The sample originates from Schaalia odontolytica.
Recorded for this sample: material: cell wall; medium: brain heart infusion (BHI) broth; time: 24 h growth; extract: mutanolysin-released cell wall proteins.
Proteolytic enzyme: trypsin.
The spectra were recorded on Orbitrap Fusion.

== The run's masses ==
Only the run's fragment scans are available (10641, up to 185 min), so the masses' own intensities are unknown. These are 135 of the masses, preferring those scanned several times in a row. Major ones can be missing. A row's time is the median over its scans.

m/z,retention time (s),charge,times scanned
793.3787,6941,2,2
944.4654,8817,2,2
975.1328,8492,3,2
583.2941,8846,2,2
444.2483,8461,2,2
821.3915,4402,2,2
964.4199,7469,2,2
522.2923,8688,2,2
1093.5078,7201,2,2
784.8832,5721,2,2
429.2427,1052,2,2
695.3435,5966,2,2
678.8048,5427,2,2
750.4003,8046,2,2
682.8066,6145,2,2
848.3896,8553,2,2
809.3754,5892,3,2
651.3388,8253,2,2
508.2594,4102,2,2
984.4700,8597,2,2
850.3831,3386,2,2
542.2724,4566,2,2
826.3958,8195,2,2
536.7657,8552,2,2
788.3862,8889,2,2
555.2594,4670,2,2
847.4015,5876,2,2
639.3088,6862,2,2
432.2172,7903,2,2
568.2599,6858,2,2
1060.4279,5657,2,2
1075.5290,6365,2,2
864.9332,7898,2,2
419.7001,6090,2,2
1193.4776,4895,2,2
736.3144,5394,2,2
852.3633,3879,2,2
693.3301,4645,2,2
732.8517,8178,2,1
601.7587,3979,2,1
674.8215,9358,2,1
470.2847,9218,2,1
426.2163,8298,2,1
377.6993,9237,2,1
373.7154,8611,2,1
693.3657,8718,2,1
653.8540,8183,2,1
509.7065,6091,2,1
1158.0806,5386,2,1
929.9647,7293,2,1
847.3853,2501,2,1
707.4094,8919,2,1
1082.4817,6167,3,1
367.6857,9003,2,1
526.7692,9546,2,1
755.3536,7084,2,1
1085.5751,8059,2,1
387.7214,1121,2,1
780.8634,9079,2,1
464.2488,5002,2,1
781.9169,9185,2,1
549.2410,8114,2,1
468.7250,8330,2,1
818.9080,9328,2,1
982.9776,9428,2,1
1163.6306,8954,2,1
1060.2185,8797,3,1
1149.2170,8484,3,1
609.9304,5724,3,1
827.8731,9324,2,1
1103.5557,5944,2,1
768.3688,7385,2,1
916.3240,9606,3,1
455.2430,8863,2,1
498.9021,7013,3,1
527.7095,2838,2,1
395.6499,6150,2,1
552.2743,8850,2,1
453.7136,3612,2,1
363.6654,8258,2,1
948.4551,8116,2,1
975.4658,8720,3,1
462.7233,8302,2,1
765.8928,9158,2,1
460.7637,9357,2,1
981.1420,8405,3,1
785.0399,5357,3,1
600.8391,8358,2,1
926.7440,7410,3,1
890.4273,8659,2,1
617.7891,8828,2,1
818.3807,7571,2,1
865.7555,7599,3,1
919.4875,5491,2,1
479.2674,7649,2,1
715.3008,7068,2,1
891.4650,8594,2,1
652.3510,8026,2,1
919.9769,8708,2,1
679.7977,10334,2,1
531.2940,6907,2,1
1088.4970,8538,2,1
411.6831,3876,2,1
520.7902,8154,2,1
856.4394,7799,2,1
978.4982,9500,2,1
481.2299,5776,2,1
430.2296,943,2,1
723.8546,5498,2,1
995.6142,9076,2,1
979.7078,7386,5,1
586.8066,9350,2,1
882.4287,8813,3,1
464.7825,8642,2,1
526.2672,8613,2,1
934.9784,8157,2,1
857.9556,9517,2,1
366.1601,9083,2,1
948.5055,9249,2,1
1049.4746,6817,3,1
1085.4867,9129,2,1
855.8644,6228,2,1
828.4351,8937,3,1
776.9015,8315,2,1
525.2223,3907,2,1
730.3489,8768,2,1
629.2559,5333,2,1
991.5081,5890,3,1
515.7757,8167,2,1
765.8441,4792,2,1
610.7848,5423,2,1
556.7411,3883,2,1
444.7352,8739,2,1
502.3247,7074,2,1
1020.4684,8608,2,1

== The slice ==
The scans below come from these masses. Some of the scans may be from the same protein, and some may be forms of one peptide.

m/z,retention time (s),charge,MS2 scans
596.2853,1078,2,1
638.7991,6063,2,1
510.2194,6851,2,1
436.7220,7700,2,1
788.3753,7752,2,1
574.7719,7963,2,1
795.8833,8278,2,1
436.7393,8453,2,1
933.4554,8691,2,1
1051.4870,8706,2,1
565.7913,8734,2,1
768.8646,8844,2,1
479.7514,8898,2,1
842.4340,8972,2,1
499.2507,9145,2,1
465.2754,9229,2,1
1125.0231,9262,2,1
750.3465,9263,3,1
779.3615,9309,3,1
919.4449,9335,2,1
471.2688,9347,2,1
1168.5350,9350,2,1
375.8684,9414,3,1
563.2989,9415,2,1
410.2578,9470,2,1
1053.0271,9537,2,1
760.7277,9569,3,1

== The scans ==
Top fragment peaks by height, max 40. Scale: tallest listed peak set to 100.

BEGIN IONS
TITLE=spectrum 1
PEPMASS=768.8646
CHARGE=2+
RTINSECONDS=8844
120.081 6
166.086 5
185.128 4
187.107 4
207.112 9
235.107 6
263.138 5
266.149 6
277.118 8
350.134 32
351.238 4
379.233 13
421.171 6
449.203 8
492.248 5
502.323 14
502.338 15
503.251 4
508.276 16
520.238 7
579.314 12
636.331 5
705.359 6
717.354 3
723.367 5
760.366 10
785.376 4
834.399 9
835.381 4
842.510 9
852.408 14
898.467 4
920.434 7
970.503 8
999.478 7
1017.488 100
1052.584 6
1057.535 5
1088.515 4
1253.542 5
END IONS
Annotation: 166.086 = y1 +F, 920.434 = y9, 1017.488 = y10 +P, 1088.515 = y11 +A, 235.107 = b2 +SF, 350.134 = b3 +D, 449.203 = b4 +V, 520.238 = b5 +A, 785.376 = b8 +PPA, 898.467 = b9 +I, 277.118 = y2-H2O, 421.171 = y4-H2O, 999.478 = y10-H2O, 207.112 = a2, 492.248 = a5, 185.128 = internal AI, 266.149 = internal APP, 379.233 = internal PPAI, 508.276 = internal PPAIE, 579.314 = internal PPAIEA, 120.081 = imm. F
Interpretation: SFDVAPPAIEAGSEF
Estimated confidence: high, 99%
Could also be: none close
From: 2,3-bisphosphoglycerate-dependent phosphoglycerate mutase (gpmA, A0A0V8RZJ7)

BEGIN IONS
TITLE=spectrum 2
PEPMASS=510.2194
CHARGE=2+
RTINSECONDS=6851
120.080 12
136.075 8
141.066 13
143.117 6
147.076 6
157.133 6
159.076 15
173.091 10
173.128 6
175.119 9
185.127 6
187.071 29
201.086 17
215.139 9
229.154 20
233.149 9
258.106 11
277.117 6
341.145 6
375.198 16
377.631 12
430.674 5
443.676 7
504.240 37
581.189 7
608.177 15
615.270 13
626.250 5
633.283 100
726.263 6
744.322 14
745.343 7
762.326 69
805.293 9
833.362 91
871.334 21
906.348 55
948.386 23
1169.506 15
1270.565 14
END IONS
Annotation: 175.119 = y1 +R, 375.198 = y3 +AE, 504.240 = y4 +E, 633.283 = y5 +E, 762.326 = y6 +E, 833.362 = y7 +A, 948.386 = y8 +D, 187.071 = b2 +AD, 258.106 = b3 +A, 615.270 = y5-H2O, 744.322 = y6-H2O, 159.076 = a2, 173.091 = internal AE-CO, 201.086 = internal AE
Interpretation: ADAEEEAER
Estimated confidence: high, 99%
Could also be: none close
From: ATPase (CYJ22_05495, A0A2I1I061)

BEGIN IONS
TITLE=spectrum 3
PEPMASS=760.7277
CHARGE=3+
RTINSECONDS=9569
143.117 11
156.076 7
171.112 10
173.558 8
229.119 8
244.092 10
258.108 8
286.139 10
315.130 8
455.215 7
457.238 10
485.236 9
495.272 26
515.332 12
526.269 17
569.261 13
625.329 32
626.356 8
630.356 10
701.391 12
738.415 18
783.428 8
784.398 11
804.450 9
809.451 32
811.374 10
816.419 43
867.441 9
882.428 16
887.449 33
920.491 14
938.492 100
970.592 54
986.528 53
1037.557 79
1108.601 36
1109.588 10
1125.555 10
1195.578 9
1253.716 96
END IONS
Annotation: 515.332 = y5, 630.356 = y6 +D, 701.391 = y7 +A, 816.419 = y8 +D, 887.449 = y9 +A, 986.528 = y10 +V, 867.441 = b8, 938.492 = b9 +A, 1195.578 = b12 +ADA, 804.450 = y17-H2O++, 258.108 = internal AAD, 286.139 = internal DAV, 455.215 = internal LPED
Interpretation: EALPEDLVAADAVVADADAVLGR
Estimated confidence: fairly high, 90%
Could also be: none close
From: ATPase (CYJ22_05495, A0A2I1I061)

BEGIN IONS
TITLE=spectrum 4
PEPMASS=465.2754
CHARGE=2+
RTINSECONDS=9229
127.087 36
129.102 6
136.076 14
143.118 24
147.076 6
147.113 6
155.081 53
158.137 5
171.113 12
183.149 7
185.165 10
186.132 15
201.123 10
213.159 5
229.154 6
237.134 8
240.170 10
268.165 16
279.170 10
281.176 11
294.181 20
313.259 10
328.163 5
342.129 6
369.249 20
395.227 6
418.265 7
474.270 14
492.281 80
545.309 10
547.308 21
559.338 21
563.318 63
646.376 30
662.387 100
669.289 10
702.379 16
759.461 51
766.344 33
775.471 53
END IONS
Annotation: 147.113 = y1 +K, 294.181 = y2 +F, 395.227 = y3 +T, 492.281 = y4 +P, 563.318 = y5 +A, 662.387 = y6 +V, 775.471 = y7 +I, 155.081 = b2 +GP, 268.165 = b3 +I, 129.102 = y1-H2O, 474.270 = y4-H2O, 545.309 = y5-H2O, 127.087 = a2, 240.170 = a3, 143.118 = internal VA-CO, 171.113 = internal VA, 185.165 = internal IV-CO, 213.159 = internal IV
Interpretation: GPIVAPTFK
Estimated confidence: high, 99%
Could also be: none close
From: NADH-quinone oxidoreductase subunit NuoE (CYJ22_01485, A0A2I1I218)

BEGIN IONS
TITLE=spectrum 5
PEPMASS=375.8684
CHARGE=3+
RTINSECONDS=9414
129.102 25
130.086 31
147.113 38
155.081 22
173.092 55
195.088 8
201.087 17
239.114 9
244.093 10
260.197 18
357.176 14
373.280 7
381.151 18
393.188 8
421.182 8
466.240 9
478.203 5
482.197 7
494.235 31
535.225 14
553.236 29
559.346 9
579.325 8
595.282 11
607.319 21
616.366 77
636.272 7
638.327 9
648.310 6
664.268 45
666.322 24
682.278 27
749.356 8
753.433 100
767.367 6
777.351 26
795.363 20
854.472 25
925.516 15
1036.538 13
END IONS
Annotation: 147.113 = y1 +K, 260.197 = y2 +L, 373.280 = y3 +L, 559.346 = y5 +GE, 616.366 = y6 +G, 854.472 = y8 +TH, 925.516 = y9 +A, 201.087 = b2 +AE, 129.102 = y1-H2O, 130.086 = y1-NH3, 1036.538 = y10-H2O, 173.092 = a2, 195.088 = internal HG, 239.114 = internal TH, 244.093 = internal GGE, 357.176 = internal GGEL, 381.151 = internal HGGE
Interpretation: AEATHGGELLK
Estimated confidence: high, 99%
Could also be: none close
From: 2,3-bisphosphoglycerate-dependent phosphoglycerate mutase (gpmA, A0A0V8RZJ7)

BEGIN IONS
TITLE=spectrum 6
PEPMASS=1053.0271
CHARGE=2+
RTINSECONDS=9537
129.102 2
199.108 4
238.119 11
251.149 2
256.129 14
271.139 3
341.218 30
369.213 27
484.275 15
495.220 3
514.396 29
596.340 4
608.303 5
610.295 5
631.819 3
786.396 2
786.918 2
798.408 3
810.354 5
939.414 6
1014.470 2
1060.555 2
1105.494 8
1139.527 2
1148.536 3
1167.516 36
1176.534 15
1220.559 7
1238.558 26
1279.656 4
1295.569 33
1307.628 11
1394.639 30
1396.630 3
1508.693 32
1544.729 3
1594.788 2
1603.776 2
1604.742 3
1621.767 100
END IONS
Annotation: 484.275 = y5, 251.149 = b2 +HL, 495.220 = b4 +DE, 608.303 = b5 +I, 810.354 = b7 +SD, 939.414 = b8 +E, 1167.516 = b10 +DI, 1238.558 = b11 +A, 1295.569 = b12 +G, 1394.639 = b13 +V, 1508.693 = b14 +N, 1621.767 = b15 +I, 369.213 = y4-H2O, 1220.559 = b11-H2O, 1603.776 = b15-H2O, 1604.742 = b15-NH3, 1139.527 = a10, 199.108 = internal PT, 238.119 = internal PTG-H2O, 256.129 = internal PTG, 271.139 = internal GVN, 341.218 = internal IAGV
Interpretation: HLDEISDEDIAGVNIPTGIP
Estimated confidence: high, 99%
Could also be: none close
From: 2,3-bisphosphoglycerate-dependent phosphoglycerate mutase (gpmA, A0A0V8RZJ7)

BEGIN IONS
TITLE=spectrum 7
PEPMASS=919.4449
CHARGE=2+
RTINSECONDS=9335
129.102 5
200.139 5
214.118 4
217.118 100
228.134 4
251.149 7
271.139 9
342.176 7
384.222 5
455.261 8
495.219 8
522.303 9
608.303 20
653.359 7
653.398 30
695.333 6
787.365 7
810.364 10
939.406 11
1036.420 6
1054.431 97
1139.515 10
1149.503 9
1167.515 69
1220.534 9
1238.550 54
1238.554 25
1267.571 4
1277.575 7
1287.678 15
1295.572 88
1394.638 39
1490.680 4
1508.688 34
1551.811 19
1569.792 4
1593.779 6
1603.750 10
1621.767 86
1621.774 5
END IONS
Relative to scan 6, this peptide measures about 267.16 Da lighter. The peaks in common include scan 6's b7, b8, b10, b11, b12, b13, b14 and b15.
Annotation: 217.118 = y2 +PT, 251.149 = b2 +HL, 495.219 = b4 +DE, 608.303 = b5 +I, 695.333 = b6 +S, 810.364 = b7 +D, 939.406 = b8 +E, 1054.431 = b9 +D, 1167.515 = b10 +I, 1238.554 = b11 +A, 1295.572 = b12 +G, 1394.638 = b13 +V, 1508.688 = b14 +N, 1621.767 = b15 +I, 653.359 = y7-H2O, 1036.420 = b9-H2O, 1149.503 = b10-H2O, 1220.534 = b11-H2O, 1490.680 = b14-H2O, 1603.750 = b15-H2O, 1139.515 = a10, 1267.571 = a12, 1593.779 = a15, 200.139 = internal NI-CO, 214.118 = internal VN, 228.134 = internal NI, 271.139 = internal GVN, 342.176 = internal AGVN, 384.222 = internal GVNI
Interpretation: HLDEISDEDIAGVNIPT
Estimated confidence: high, 99%
Could also be: none close
From: 2,3-bisphosphoglycerate-dependent phosphoglycerate mutase (gpmA, A0A0V8RZJ7)

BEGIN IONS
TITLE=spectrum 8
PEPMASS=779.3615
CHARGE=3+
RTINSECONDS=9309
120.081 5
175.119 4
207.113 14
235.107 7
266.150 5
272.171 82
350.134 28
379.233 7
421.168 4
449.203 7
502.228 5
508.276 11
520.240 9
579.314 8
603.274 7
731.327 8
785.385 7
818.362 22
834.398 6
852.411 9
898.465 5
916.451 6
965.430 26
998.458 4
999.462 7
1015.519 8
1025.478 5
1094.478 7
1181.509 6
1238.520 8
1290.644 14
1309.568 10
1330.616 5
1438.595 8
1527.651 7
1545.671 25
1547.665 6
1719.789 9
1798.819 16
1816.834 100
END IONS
Compared with scan 1, the neutral mass is about 799.35 Da heavier. The peaks in common include scan 1's b2, b3, b4, b5, b8 and b9. Shifted by that mass: scan 1's y1 to 965.430 (y8 here), y9 to 1719.789 (y16 here), y10 to 1816.834 (y17 here).
Annotation: 175.119 = y1 +R, 272.171 = y2 +P, 603.274 = y5 +DTD, 731.327 = y6 +Q, 818.362 = y7 +S, 965.430 = y8 +F, 1094.478 = y9 +E, 1181.509 = y10 +S, 1238.520 = y11 +G, 1309.568 = y12 +A, 1438.595 = y13 +E, 1719.789 = y16 +PAI, 1816.834 = y17 +P, 235.107 = b2 +SF, 350.134 = b3 +D, 449.203 = b4 +V, 520.240 = b5 +A, 785.385 = b8 +PPA, 898.465 = b9 +I, 1798.819 = y17-H2O, 502.228 = b5-H2O, 207.113 = a2, 266.150 = internal APP, 379.233 = internal PPAI, 421.168 = internal GSEF, 508.276 = internal PPAIE, 579.314 = internal PPAIEA, 120.081 = imm. F
Interpretation: SFDVAPPAIEAGSEFSQDTDPR
Estimated confidence: high, 99%
Could also be: none close
From: 2,3-bisphosphoglycerate-dependent phosphoglycerate mutase (gpmA, A0A0V8RZJ7)

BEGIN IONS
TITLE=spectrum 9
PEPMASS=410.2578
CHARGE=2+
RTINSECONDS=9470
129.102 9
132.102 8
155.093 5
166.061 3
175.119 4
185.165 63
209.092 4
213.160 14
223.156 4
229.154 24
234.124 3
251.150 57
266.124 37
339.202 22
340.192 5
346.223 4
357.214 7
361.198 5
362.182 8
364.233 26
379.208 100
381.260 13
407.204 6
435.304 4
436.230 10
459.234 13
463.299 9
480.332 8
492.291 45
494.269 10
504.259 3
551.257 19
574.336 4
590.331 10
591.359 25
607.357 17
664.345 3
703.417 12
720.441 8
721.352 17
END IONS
Annotation: 132.102 = y1 +L, 229.154 = y2 +P, 357.214 = y3 +Q, 494.269 = y4 +H, 607.357 = y5 +L, 720.441 = y6 +L, 213.160 = b2 +VL, 463.299 = b4 +LH, 591.359 = b5 +Q, 339.202 = y3-H2O, 340.192 = y3-NH3, 590.331 = y5-NH3, 703.417 = y6-NH3, 574.336 = b5-NH3, 185.165 = a2, 364.233 = internal LLH, 379.208 = internal LHQ, 492.291 = internal LLHQ
Interpretation: VLLHQPL
Estimated confidence: high, 99%
Could also be: none close
From: ATP-dependent Clp protease proteolytic subunit (clpP, A0A0V8RSY2)

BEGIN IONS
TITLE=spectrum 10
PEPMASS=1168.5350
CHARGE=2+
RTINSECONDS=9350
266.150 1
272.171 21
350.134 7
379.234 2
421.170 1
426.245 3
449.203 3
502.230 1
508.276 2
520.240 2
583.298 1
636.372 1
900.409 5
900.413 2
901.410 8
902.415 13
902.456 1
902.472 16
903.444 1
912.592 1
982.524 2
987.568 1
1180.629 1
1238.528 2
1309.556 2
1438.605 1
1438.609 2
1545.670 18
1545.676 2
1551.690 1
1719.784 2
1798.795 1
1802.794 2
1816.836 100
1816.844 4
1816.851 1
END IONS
The same neutral mass as scan 8, at another charge. The peaks in common include scan 8's b4, b5, y2, y11, y12, y13, y16 and y17.
Annotation: 272.171 = y2 +PR, 1238.528 = y11, 1309.556 = y12 +A, 1438.609 = y13 +E, 1551.690 = y14 +I, 1719.784 = y16 +PA, 1816.836 = y17 +P, 350.134 = b3 +SFD, 449.203 = b4 +V, 520.240 = b5 +A, 900.409 = y17-NH3++, 502.230 = b5-H2O, 266.150 = internal APP, 379.234 = internal PPAI, 421.170 = internal GSEF, 508.276 = internal PPAIE
Interpretation: SFDVAPPAIEAGSEFSQDTDPR
Estimated confidence: fairly high, 90%
Could also be: none close
From: 2,3-bisphosphoglycerate-dependent phosphoglycerate mutase (gpmA, A0A0V8RZJ7)

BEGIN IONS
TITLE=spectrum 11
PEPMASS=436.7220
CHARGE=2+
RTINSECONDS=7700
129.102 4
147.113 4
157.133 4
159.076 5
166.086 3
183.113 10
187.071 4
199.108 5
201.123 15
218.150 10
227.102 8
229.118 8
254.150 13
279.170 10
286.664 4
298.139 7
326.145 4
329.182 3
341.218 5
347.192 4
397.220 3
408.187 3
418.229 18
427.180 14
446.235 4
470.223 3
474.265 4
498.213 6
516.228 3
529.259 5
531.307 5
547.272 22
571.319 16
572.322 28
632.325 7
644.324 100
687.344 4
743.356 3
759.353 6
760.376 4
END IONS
Annotation: 147.113 = y1 +K, 218.150 = y2 +A, 347.192 = y3 +E, 418.229 = y4 +A, 547.272 = y5 +E, 644.324 = y6 +P, 759.353 = y7 +D, 229.118 = b2 +LD, 129.102 = y1-H2O, 329.182 = y3-H2O, 529.259 = y5-H2O, 201.123 = a2, 199.108 = internal PE-CO, 227.102 = internal PE, 298.139 = internal PEA, 427.180 = internal PEAE
Interpretation: LDPEAEAK
Estimated confidence: high, 99%
Could also be: none close
From: 2,3-bisphosphoglycerate-dependent phosphoglycerate mutase (gpmA, A0A0V8RZJ7)

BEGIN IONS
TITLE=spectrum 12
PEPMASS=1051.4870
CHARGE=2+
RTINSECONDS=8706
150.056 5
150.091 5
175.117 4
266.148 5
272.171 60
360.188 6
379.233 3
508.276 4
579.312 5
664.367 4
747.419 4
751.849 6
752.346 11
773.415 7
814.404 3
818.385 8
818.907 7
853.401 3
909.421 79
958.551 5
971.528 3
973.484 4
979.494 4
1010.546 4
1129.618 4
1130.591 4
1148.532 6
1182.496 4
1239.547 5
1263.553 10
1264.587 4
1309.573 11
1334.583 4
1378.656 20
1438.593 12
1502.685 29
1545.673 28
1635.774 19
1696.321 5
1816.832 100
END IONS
Annotation: 175.117 = y1 +R, 272.171 = y2 +P, 1309.573 = y12, 1438.593 = y13 +E, 1816.832 = y17, 664.367 = b7, 266.148 = internal APP, 379.233 = internal PPAI, 508.276 = internal PPAIE, 579.312 = internal PPAIEA
Interpretation: DVAPPAIEAGSEFSQDTDPR
Estimated confidence: low, 45%
Could also be: none close
From: 2,3-bisphosphoglycerate-dependent phosphoglycerate mutase (gpmA, A0A0V8RZJ7), if the peptide is right

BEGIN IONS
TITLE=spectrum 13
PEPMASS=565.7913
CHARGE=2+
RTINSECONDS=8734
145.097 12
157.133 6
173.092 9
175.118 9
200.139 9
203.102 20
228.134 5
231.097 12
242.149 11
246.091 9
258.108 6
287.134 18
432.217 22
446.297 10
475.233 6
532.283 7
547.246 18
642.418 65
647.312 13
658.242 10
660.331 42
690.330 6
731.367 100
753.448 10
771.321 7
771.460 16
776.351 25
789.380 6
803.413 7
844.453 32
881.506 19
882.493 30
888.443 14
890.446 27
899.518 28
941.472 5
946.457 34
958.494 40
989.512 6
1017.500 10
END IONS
Annotation: 175.118 = y1 +R, 432.217 = y4 +AAD, 547.246 = y5 +D, 660.331 = y6 +L, 731.367 = y7 +A, 844.453 = y8 +L, 958.494 = y9 +N, 173.092 = b2 +TA, 287.134 = b3 +N, 941.472 = y9-NH3, 145.097 = a2, 200.139 = internal NL-CO, 228.134 = internal NL, 258.108 = internal DAA
Interpretation: TANLALDAADR
Estimated confidence: high, 99%
Could also be: none close
From: 2,3-bisphosphoglycerate-dependent phosphoglycerate mutase (gpmA, A0A0V8RZJ7)

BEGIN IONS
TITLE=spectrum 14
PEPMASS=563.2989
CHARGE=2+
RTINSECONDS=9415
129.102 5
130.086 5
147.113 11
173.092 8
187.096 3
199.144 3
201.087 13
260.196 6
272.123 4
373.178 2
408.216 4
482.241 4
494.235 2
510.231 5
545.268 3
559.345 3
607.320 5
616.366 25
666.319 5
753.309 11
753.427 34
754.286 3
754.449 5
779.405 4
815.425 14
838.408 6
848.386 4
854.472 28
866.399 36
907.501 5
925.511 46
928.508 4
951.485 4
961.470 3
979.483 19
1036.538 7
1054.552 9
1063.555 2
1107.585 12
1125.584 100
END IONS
The same neutral mass as scan 5, in a different charge state and at about the same time. Shared peaks include scan 5's b2, y1, y2, y5, y6, y8 and y9.
Annotation: 147.113 = y1 +K, 260.196 = y2 +L, 559.345 = y5 +GEL, 616.366 = y6 +G, 753.427 = y7 +H, 854.472 = y8 +T, 925.511 = y9 +A, 1054.552 = y10 +E, 201.087 = b2 +AE, 272.123 = b3 +A, 510.231 = b5 +TH, 753.309 = b8 +GGE, 866.399 = b9 +L, 979.483 = b10 +L, 129.102 = y1-H2O, 130.086 = y1-NH3, 907.501 = y9-H2O, 1036.538 = y10-H2O, 848.386 = b9-H2O, 961.470 = b10-H2O, 173.092 = a2, 838.408 = a9, 951.485 = a10, 1125.584 = parent
Interpretation: AEATHGGELLK
Estimated confidence: high, 99%
Could also be: none close
From: 2,3-bisphosphoglycerate-dependent phosphoglycerate mutase (gpmA, A0A0V8RZJ7)

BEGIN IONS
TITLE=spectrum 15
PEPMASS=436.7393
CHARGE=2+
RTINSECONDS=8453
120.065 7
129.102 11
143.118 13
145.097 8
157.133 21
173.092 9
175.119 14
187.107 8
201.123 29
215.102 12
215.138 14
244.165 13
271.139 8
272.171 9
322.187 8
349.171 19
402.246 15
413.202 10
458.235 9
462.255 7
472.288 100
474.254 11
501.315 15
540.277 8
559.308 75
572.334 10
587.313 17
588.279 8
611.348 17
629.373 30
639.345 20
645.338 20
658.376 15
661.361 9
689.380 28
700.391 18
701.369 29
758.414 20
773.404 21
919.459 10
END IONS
Annotation: 349.171 = y3 +SDK, 462.255 = y4 +L, 559.308 = y5 +P, 658.376 = y6 +V, 773.404 = y7 +D, 215.102 = b2 +VD, 129.102 = y1-H2O, 187.107 = a2, 413.202 = internal PLSD
Interpretation: VDVPLSDK
Estimated confidence: high, 99%
Could also be: none close
From: 2,3-bisphosphoglycerate-dependent phosphoglycerate mutase (gpmA, A0A0V8RZJ7)

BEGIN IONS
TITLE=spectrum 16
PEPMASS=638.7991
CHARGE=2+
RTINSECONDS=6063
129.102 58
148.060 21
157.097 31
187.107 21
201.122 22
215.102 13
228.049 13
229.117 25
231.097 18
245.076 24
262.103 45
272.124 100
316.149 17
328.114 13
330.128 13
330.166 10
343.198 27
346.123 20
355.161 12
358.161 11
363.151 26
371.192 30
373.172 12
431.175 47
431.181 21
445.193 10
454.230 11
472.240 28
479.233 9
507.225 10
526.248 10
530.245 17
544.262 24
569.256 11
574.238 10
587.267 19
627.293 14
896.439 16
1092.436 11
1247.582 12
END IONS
Annotation: 148.060 = y1 +E, 262.103 = y2 +N, 363.151 = y3 +T, 157.097 = b2 +GV, 272.124 = b3 +D, 371.192 = b4 +V, 472.240 = b5 +T, 587.267 = b6 +D, 245.076 = y2-NH3, 346.123 = y3-NH3, 574.238 = y5-NH3, 454.230 = b5-H2O, 569.256 = b6-H2O, 896.439 = b9-H2O, 129.102 = a2, 343.198 = a4, 187.107 = internal VD-CO, 201.122 = internal VT, 215.102 = internal VD, 229.117 = internal DL, 316.149 = internal DVT, 330.128 = internal DVD, 330.166 = internal DLT, 431.175 = internal DVTD
Interpretation: GVDVTDVDLTNE
Estimated confidence: high, 99%
Could also be: none close
From: ATPase (CYJ22_05495, A0A2I1I061)

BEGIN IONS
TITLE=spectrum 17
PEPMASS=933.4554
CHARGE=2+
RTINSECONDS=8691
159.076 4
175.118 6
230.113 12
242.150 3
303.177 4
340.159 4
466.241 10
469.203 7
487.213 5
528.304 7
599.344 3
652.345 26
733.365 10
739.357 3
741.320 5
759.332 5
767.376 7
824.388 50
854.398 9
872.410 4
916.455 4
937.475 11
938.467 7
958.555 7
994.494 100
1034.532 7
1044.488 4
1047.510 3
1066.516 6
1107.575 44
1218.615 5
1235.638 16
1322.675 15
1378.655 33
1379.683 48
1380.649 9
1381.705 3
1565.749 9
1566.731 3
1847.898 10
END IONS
Annotation: 175.118 = y1 +R, 303.177 = y2 +Q, 466.241 = y3 +Y, 652.345 = y5 +SV, 767.376 = y6 +D, 824.388 = y7 +G, 937.475 = y8 +L, 994.494 = y9 +G, 1107.575 = y10 +L, 1235.638 = y11 +Q, 1322.675 = y12 +S, 1379.683 = y13 +G, 1565.749 = y15 +GE, 159.076 = b2 +TG, 230.113 = b3 +A, 487.213 = b6 +AGE, 759.332 = b9 +GSQ, 872.410 = b10 +L, 1218.615 = y11-NH3, 340.159 = b5-H2O, 469.203 = b6-H2O, 741.320 = b9-H2O, 854.398 = b10-H2O, 242.150 = internal QL
Interpretation: TGAAGEGSQLGLGDSVYQR
Estimated confidence: high, 99%
Could also be: none close
From: ATP-dependent Clp protease proteolytic subunit (clpP, A0A0V8RSY2)

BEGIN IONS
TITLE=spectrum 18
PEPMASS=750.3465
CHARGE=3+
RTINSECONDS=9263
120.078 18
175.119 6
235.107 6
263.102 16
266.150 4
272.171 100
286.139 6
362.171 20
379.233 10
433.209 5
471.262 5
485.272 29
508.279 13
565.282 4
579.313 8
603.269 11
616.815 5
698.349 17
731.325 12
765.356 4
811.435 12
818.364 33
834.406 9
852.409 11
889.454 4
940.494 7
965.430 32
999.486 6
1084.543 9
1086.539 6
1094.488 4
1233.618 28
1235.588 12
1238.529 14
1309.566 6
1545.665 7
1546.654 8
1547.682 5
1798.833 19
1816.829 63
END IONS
Against scan 10, the neutral mass is about 87.04 Da lighter. Shared peaks include scan 10's y2, y11, y12 and y17. Shifted by that mass: that scan's b3 to 263.102 (b2 here), b4 to 362.171 (b3 here), b5 to 433.209 (b4 here).
Annotation: 175.119 = y1 +R, 272.171 = y2 +P, 603.269 = y5 +DTD, 731.325 = y6 +Q, 818.364 = y7 +S, 965.430 = y8 +F, 1094.488 = y9 +E, 1238.529 = y11 +GS, 1309.566 = y12 +A, 1816.829 = y17, 263.102 = b2 +FD, 362.171 = b3 +V, 433.209 = b4 +A, 698.349 = b7 +PPA, 811.435 = b8 +I, 1798.833 = y17-H2O, 235.107 = a2, 266.150 = internal APP, 286.139 = internal DVA, 379.233 = internal PPAI, 508.279 = internal PPAIE, 579.313 = internal PPAIEA
Interpretation: FDVAPPAIEAGSEFSQDTDPR
Estimated confidence: fairly high, 90%
Could also be: none close
From: 2,3-bisphosphoglycerate-dependent phosphoglycerate mutase (gpmA, A0A0V8RZJ7)

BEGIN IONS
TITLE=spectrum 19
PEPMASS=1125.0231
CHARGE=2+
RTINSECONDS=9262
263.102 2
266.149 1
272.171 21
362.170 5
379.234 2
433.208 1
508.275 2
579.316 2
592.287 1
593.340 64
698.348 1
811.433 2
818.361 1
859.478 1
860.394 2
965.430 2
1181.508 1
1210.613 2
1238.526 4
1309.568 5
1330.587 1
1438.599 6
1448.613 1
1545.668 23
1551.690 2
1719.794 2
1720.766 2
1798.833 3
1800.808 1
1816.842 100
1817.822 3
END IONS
Same neutral mass as scan 18, at another charge and at about the same time. Shared peaks include that scan's b7, b8, y2, y7, y8, y11, y12 and y17.
Annotation: 272.171 = y2 +PR, 818.361 = y7, 965.430 = y8 +F, 1181.508 = y10 +SE, 1238.526 = y11 +G, 1309.568 = y12 +A, 1438.599 = y13 +E, 1551.690 = y14 +I, 1719.794 = y16 +PA, 860.394 = y16++, 1816.842 = y17 +P, 263.102 = b2 +FD, 362.170 = b3 +V, 433.208 = b4 +A, 698.348 = b7 +PPA, 811.433 = b8 +I, 1798.833 = y17-H2O, 266.149 = internal APP, 379.234 = internal PPAI, 508.275 = internal PPAIE, 579.316 = internal PPAIEA
Interpretation: FDVAPPAIEAGSEFSQDTDPR
Estimated confidence: high, 99%
Could also be: none close
From: 2,3-bisphosphoglycerate-dependent phosphoglycerate mutase (gpmA, A0A0V8RZJ7)

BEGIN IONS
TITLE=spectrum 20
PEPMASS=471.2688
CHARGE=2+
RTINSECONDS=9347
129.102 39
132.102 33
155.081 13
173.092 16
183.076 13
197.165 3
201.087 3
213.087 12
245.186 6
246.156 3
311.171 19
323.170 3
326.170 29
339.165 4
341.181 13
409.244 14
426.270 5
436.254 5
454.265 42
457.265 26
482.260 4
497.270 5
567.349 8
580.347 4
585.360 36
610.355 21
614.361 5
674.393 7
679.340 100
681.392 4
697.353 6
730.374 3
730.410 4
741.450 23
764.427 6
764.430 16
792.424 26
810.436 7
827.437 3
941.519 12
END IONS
Annotation: 132.102 = y1 +L, 245.186 = y2 +L, 457.265 = y4 +PD, 585.360 = y5 +K, 741.450 = y7 +GV, 201.087 = b2 +EA, 697.353 = b7, 810.436 = b8 +L, 567.349 = y5-H2O, 183.076 = b2-H2O, 339.165 = b4-H2O, 679.340 = b7-H2O, 792.424 = b8-H2O, 173.092 = a2, 213.087 = internal PD, 326.170 = internal PDL, 341.181 = internal KPD, 454.265 = internal KPDL
Interpretation: EAGVKPDLL
Estimated confidence: high, 99%
Could also be: none close
From: 2,3-bisphosphoglycerate-dependent phosphoglycerate mutase (gpmA, A0A0V8RZJ7)

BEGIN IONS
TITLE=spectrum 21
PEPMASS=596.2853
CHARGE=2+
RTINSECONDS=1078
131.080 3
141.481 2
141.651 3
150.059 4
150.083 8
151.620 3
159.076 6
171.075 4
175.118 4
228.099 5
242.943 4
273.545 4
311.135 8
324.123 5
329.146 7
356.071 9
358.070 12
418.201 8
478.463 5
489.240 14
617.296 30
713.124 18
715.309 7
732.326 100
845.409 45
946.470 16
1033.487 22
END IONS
Annotation: 175.118 = y1 +R, 418.201 = y3 +NE, 489.240 = y4 +A, 617.296 = y5 +Q, 732.326 = y6 +D, 845.409 = y7 +L, 1033.487 = y9 +ST, 159.076 = b2 +AS, 228.099 = b3-H2O, 329.146 = b4-H2O, 131.080 = a2
Interpretation: ASSTLDQANER
Estimated confidence: high, 99%
Could also be: none close
From: ATPase (CYJ22_05495, A0A2I1I061)

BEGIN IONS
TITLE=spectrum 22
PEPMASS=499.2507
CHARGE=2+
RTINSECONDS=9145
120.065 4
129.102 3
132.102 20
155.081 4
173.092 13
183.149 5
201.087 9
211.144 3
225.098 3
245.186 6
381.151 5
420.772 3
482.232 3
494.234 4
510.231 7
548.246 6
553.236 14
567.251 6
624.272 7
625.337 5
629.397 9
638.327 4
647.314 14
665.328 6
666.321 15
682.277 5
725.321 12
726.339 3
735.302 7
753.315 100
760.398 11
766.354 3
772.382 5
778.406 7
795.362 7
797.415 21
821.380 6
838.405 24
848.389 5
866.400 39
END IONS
Compared with scan 14, this peptide measures about 128.10 Da lighter. Shared peaks include scan 14's b2, b5, b8 and b9. Moved by the same mass: scan 14's y2 to 132.102 (y1 here), y9 to 797.415 (y8 here).
Annotation: 132.102 = y1 +L, 245.186 = y2 +L, 797.415 = y8, 201.087 = b2 +AE, 510.231 = b5 +ATH, 567.251 = b6 +G, 624.272 = b7 +G, 753.315 = b8 +E, 866.400 = b9 +L, 735.302 = b8-H2O, 848.389 = b9-H2O, 173.092 = a2, 482.232 = a5, 725.321 = a8, 838.405 = a9, 381.151 = internal HGGE
Interpretation: AEATHGGELL
Estimated confidence: high, 99%
Could also be: none close
From: 2,3-bisphosphoglycerate-dependent phosphoglycerate mutase (gpmA, A0A0V8RZJ7)

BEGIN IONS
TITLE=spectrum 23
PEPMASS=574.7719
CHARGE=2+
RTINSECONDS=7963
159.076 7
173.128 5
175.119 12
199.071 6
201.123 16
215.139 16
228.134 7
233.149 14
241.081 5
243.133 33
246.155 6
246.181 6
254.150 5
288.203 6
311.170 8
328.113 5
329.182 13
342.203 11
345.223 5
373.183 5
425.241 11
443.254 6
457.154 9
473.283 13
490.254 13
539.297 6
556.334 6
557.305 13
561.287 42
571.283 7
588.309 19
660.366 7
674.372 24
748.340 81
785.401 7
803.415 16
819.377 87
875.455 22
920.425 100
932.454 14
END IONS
Annotation: 246.181 = y2 +VK, 490.254 = y4 +DE, 561.287 = y5 +A, 674.372 = y6 +I, 803.415 = y7 +E, 932.454 = y8 +E, 785.401 = y7-H2O, 199.071 = b2-H2O, 328.113 = b3-H2O, 457.154 = b4-H2O
Interpretation: ESEEIADEVK
Estimated confidence: high, 99%
Could also be: none close
From: ABC transporter (CYJ22_04360, A0A2I1I0I8)

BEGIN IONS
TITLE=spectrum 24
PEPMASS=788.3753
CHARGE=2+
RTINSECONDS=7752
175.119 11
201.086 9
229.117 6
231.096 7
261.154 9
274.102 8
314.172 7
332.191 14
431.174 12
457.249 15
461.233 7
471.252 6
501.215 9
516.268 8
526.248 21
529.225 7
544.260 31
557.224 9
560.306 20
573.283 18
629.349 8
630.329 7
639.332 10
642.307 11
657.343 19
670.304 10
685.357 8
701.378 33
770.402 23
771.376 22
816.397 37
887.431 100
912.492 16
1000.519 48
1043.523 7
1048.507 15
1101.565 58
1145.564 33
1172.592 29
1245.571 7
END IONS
Annotation: 175.119 = y1 +R, 630.329 = y6, 701.378 = y7 +A, 816.397 = y8 +D, 887.431 = y9 +A, 1000.519 = y10 +I, 1101.565 = y11 +T, 1172.592 = y12 +A, 274.102 = b3 +SDA, 557.224 = b6-H2O, 670.304 = b7-H2O, 201.086 = internal AE
Interpretation: SDAEATIADANAQAAR as its M+1 isotope
Estimated confidence: high, 99%
Could also be: none close
From: ATPase (CYJ22_05495, A0A2I1I061)

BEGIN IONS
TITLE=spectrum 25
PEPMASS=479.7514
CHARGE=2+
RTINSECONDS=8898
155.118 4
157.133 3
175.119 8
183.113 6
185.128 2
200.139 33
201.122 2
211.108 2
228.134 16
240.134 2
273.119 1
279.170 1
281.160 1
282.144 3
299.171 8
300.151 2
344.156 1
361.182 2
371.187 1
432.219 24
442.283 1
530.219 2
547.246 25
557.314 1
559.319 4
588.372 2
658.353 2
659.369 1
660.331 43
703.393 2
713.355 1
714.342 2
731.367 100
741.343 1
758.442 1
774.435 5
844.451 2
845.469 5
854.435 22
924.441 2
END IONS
Compared with scan 13, this peptide measures about 172.08 Da lighter. Shared peaks include that scan's y1, y4, y5, y6, y7 and y8.
Annotation: 175.119 = y1 +R, 361.182 = y3 +AD, 432.219 = y4 +A, 547.246 = y5 +D, 660.331 = y6 +L, 731.367 = y7 +A, 844.451 = y8 +L, 228.134 = b2 +NL, 299.171 = b3 +A, 273.119 = y2-NH3, 344.156 = y3-NH3, 530.219 = y5-NH3, 713.355 = y7-H2O, 714.342 = y7-NH3, 211.108 = b2-NH3, 281.160 = b3-H2O, 282.144 = b3-NH3, 200.139 = a2, 157.133 = internal LA-CO, 185.128 = internal LA
Interpretation: NLALDAADR
Estimated confidence: high, 99%
Could also be: none close
From: 2,3-bisphosphoglycerate-dependent phosphoglycerate mutase (gpmA, A0A0V8RZJ7)

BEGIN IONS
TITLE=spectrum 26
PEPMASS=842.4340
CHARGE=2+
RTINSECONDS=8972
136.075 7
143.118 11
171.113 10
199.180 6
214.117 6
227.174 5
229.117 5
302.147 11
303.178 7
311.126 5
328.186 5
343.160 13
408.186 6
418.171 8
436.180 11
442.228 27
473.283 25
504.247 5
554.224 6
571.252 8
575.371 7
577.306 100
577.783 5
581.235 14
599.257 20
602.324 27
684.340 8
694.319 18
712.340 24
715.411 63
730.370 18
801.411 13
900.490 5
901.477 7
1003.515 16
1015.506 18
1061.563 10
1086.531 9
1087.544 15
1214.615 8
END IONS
Annotation: 730.370 = y6, 801.411 = y7 +A, 900.490 = y8 +V, 1015.506 = y9 +D, 1086.531 = y10 +A, 1214.615 = y11 +Q, 227.174 = b2 +IL, 442.228 = y8-NH3++, 199.180 = a2
Interpretation: ILGDAQADVAPDETIR
Estimated confidence: fairly high, 90%
Could also be: none close
From: Serine/threonine-protein phosphatase (CYJ22_07555, A0A2I1HYW5)

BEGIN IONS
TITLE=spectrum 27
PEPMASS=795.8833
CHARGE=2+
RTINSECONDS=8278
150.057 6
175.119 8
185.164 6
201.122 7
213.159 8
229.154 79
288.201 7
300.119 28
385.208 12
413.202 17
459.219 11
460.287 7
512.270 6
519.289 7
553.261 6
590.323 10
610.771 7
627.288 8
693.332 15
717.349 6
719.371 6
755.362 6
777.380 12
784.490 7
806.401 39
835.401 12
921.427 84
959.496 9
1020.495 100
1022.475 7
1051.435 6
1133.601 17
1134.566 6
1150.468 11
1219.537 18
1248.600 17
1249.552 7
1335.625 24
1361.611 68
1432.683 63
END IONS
Annotation: 175.119 = y1 +R, 519.289 = y5, 590.323 = y6 +A, 719.371 = y7 +E, 806.401 = y8 +S, 921.427 = y9 +D, 1020.495 = y10 +V, 1133.601 = y11 +I, 1248.600 = y12 +D, 1335.625 = y13 +S, 1432.683 = y14 +P, 553.261 = b6-H2O, 185.164 = internal IV-CO, 201.122 = internal VT, 213.159 = internal IV, 300.119 = internal PSD, 413.202 = internal PSDI, 512.270 = internal PSDIV
Interpretation: GTPSDIVDSEASVTGR
Estimated confidence: high, 99%
Could also be: none close
From: UvrABC system protein A (uvrA_1, A0A2X0UC44)

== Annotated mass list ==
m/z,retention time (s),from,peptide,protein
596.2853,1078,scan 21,ASSTLDQANER,ATPase (A0A2I1I061)
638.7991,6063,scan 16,GVDVTDVDLTNE,ATPase (A0A2I1I061)
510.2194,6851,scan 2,ADAEEEAER,ATPase (A0A2I1I061)
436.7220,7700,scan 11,LDPEAEAK,gpmA
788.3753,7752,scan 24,SDAEATIADANAQAAR as its M+1 isotope,ATPase (A0A2I1I061)
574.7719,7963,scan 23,ESEEIADEVK,ABC transporter (A0A2I1I0I8)
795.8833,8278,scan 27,GTPSDIVDSEASVTGR,UvrABC system protein A (A0A2X0UC44)
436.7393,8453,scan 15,VDVPLSDK,gpmA
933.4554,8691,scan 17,TGAAGEGSQLGLGDSVYQR,clpP
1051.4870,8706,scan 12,DVAPPAIEAGSEFSQDTDPR (only a guess),"gpmA, if the peptide is right"
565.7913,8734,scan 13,TANLALDAADR,gpmA
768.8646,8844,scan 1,SFDVAPPAIEAGSEF,gpmA
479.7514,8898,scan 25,NLALDAADR,gpmA
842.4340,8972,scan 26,ILGDAQADVAPDETIR,Serine/threonine-protein phosphatase (A0A2I1HYW5)
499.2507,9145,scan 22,AEATHGGELL,gpmA
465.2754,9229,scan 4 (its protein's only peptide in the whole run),GPIVAPTFK,NADH-quinone oxidoreductase subunit NuoE (A0A2I1I218) (rests on one peptide)
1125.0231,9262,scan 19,FDVAPPAIEAGSEFSQDTDPR,gpmA
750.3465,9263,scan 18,FDVAPPAIEAGSEFSQDTDPR,gpmA
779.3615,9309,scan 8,SFDVAPPAIEAGSEFSQDTDPR,gpmA
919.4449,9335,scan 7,HLDEISDEDIAGVNIPT,gpmA
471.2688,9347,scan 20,EAGVKPDLL,gpmA
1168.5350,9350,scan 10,SFDVAPPAIEAGSEFSQDTDPR,gpmA
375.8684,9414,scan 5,AEATHGGELLK,gpmA
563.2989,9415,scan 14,AEATHGGELLK,gpmA
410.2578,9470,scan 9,VLLHQPL,clpP
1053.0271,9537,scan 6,HLDEISDEDIAGVNIPTGIP,gpmA
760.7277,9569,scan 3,EALPEDLVAADAVVADADAVLGR,ATPase (A0A2I1I061)

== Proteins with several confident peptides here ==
- Scans 1, 5, 6, 7, 8, 10, 11, 13, 14, 15, 18, 19, 20, 22 and 25: 12 peptides of 2,3-bisphosphoglycerate-dependent phosphoglycerate mutase (gpmA, A0A0V8RZJ7). These scans cover residues 25-32, 35-54, 65-75, 117-138, 190-209 and 229-236 of its 245 residues. Scan 12 may belong here too.
- Scans 2, 3, 16, 21 and 24: 5 peptides of ATPase (CYJ22_05495, A0A2I1I061). These scans cover residues 72-94, 110-120, 126-134, 152-167 and 234-245 of its 245 residues.
- Scans 9 and 17: 2 peptides of ATP-dependent Clp protease proteolytic subunit (clpP, A0A0V8RSY2). These scans cover residues 6-24 and 121-127 of its 203 residues.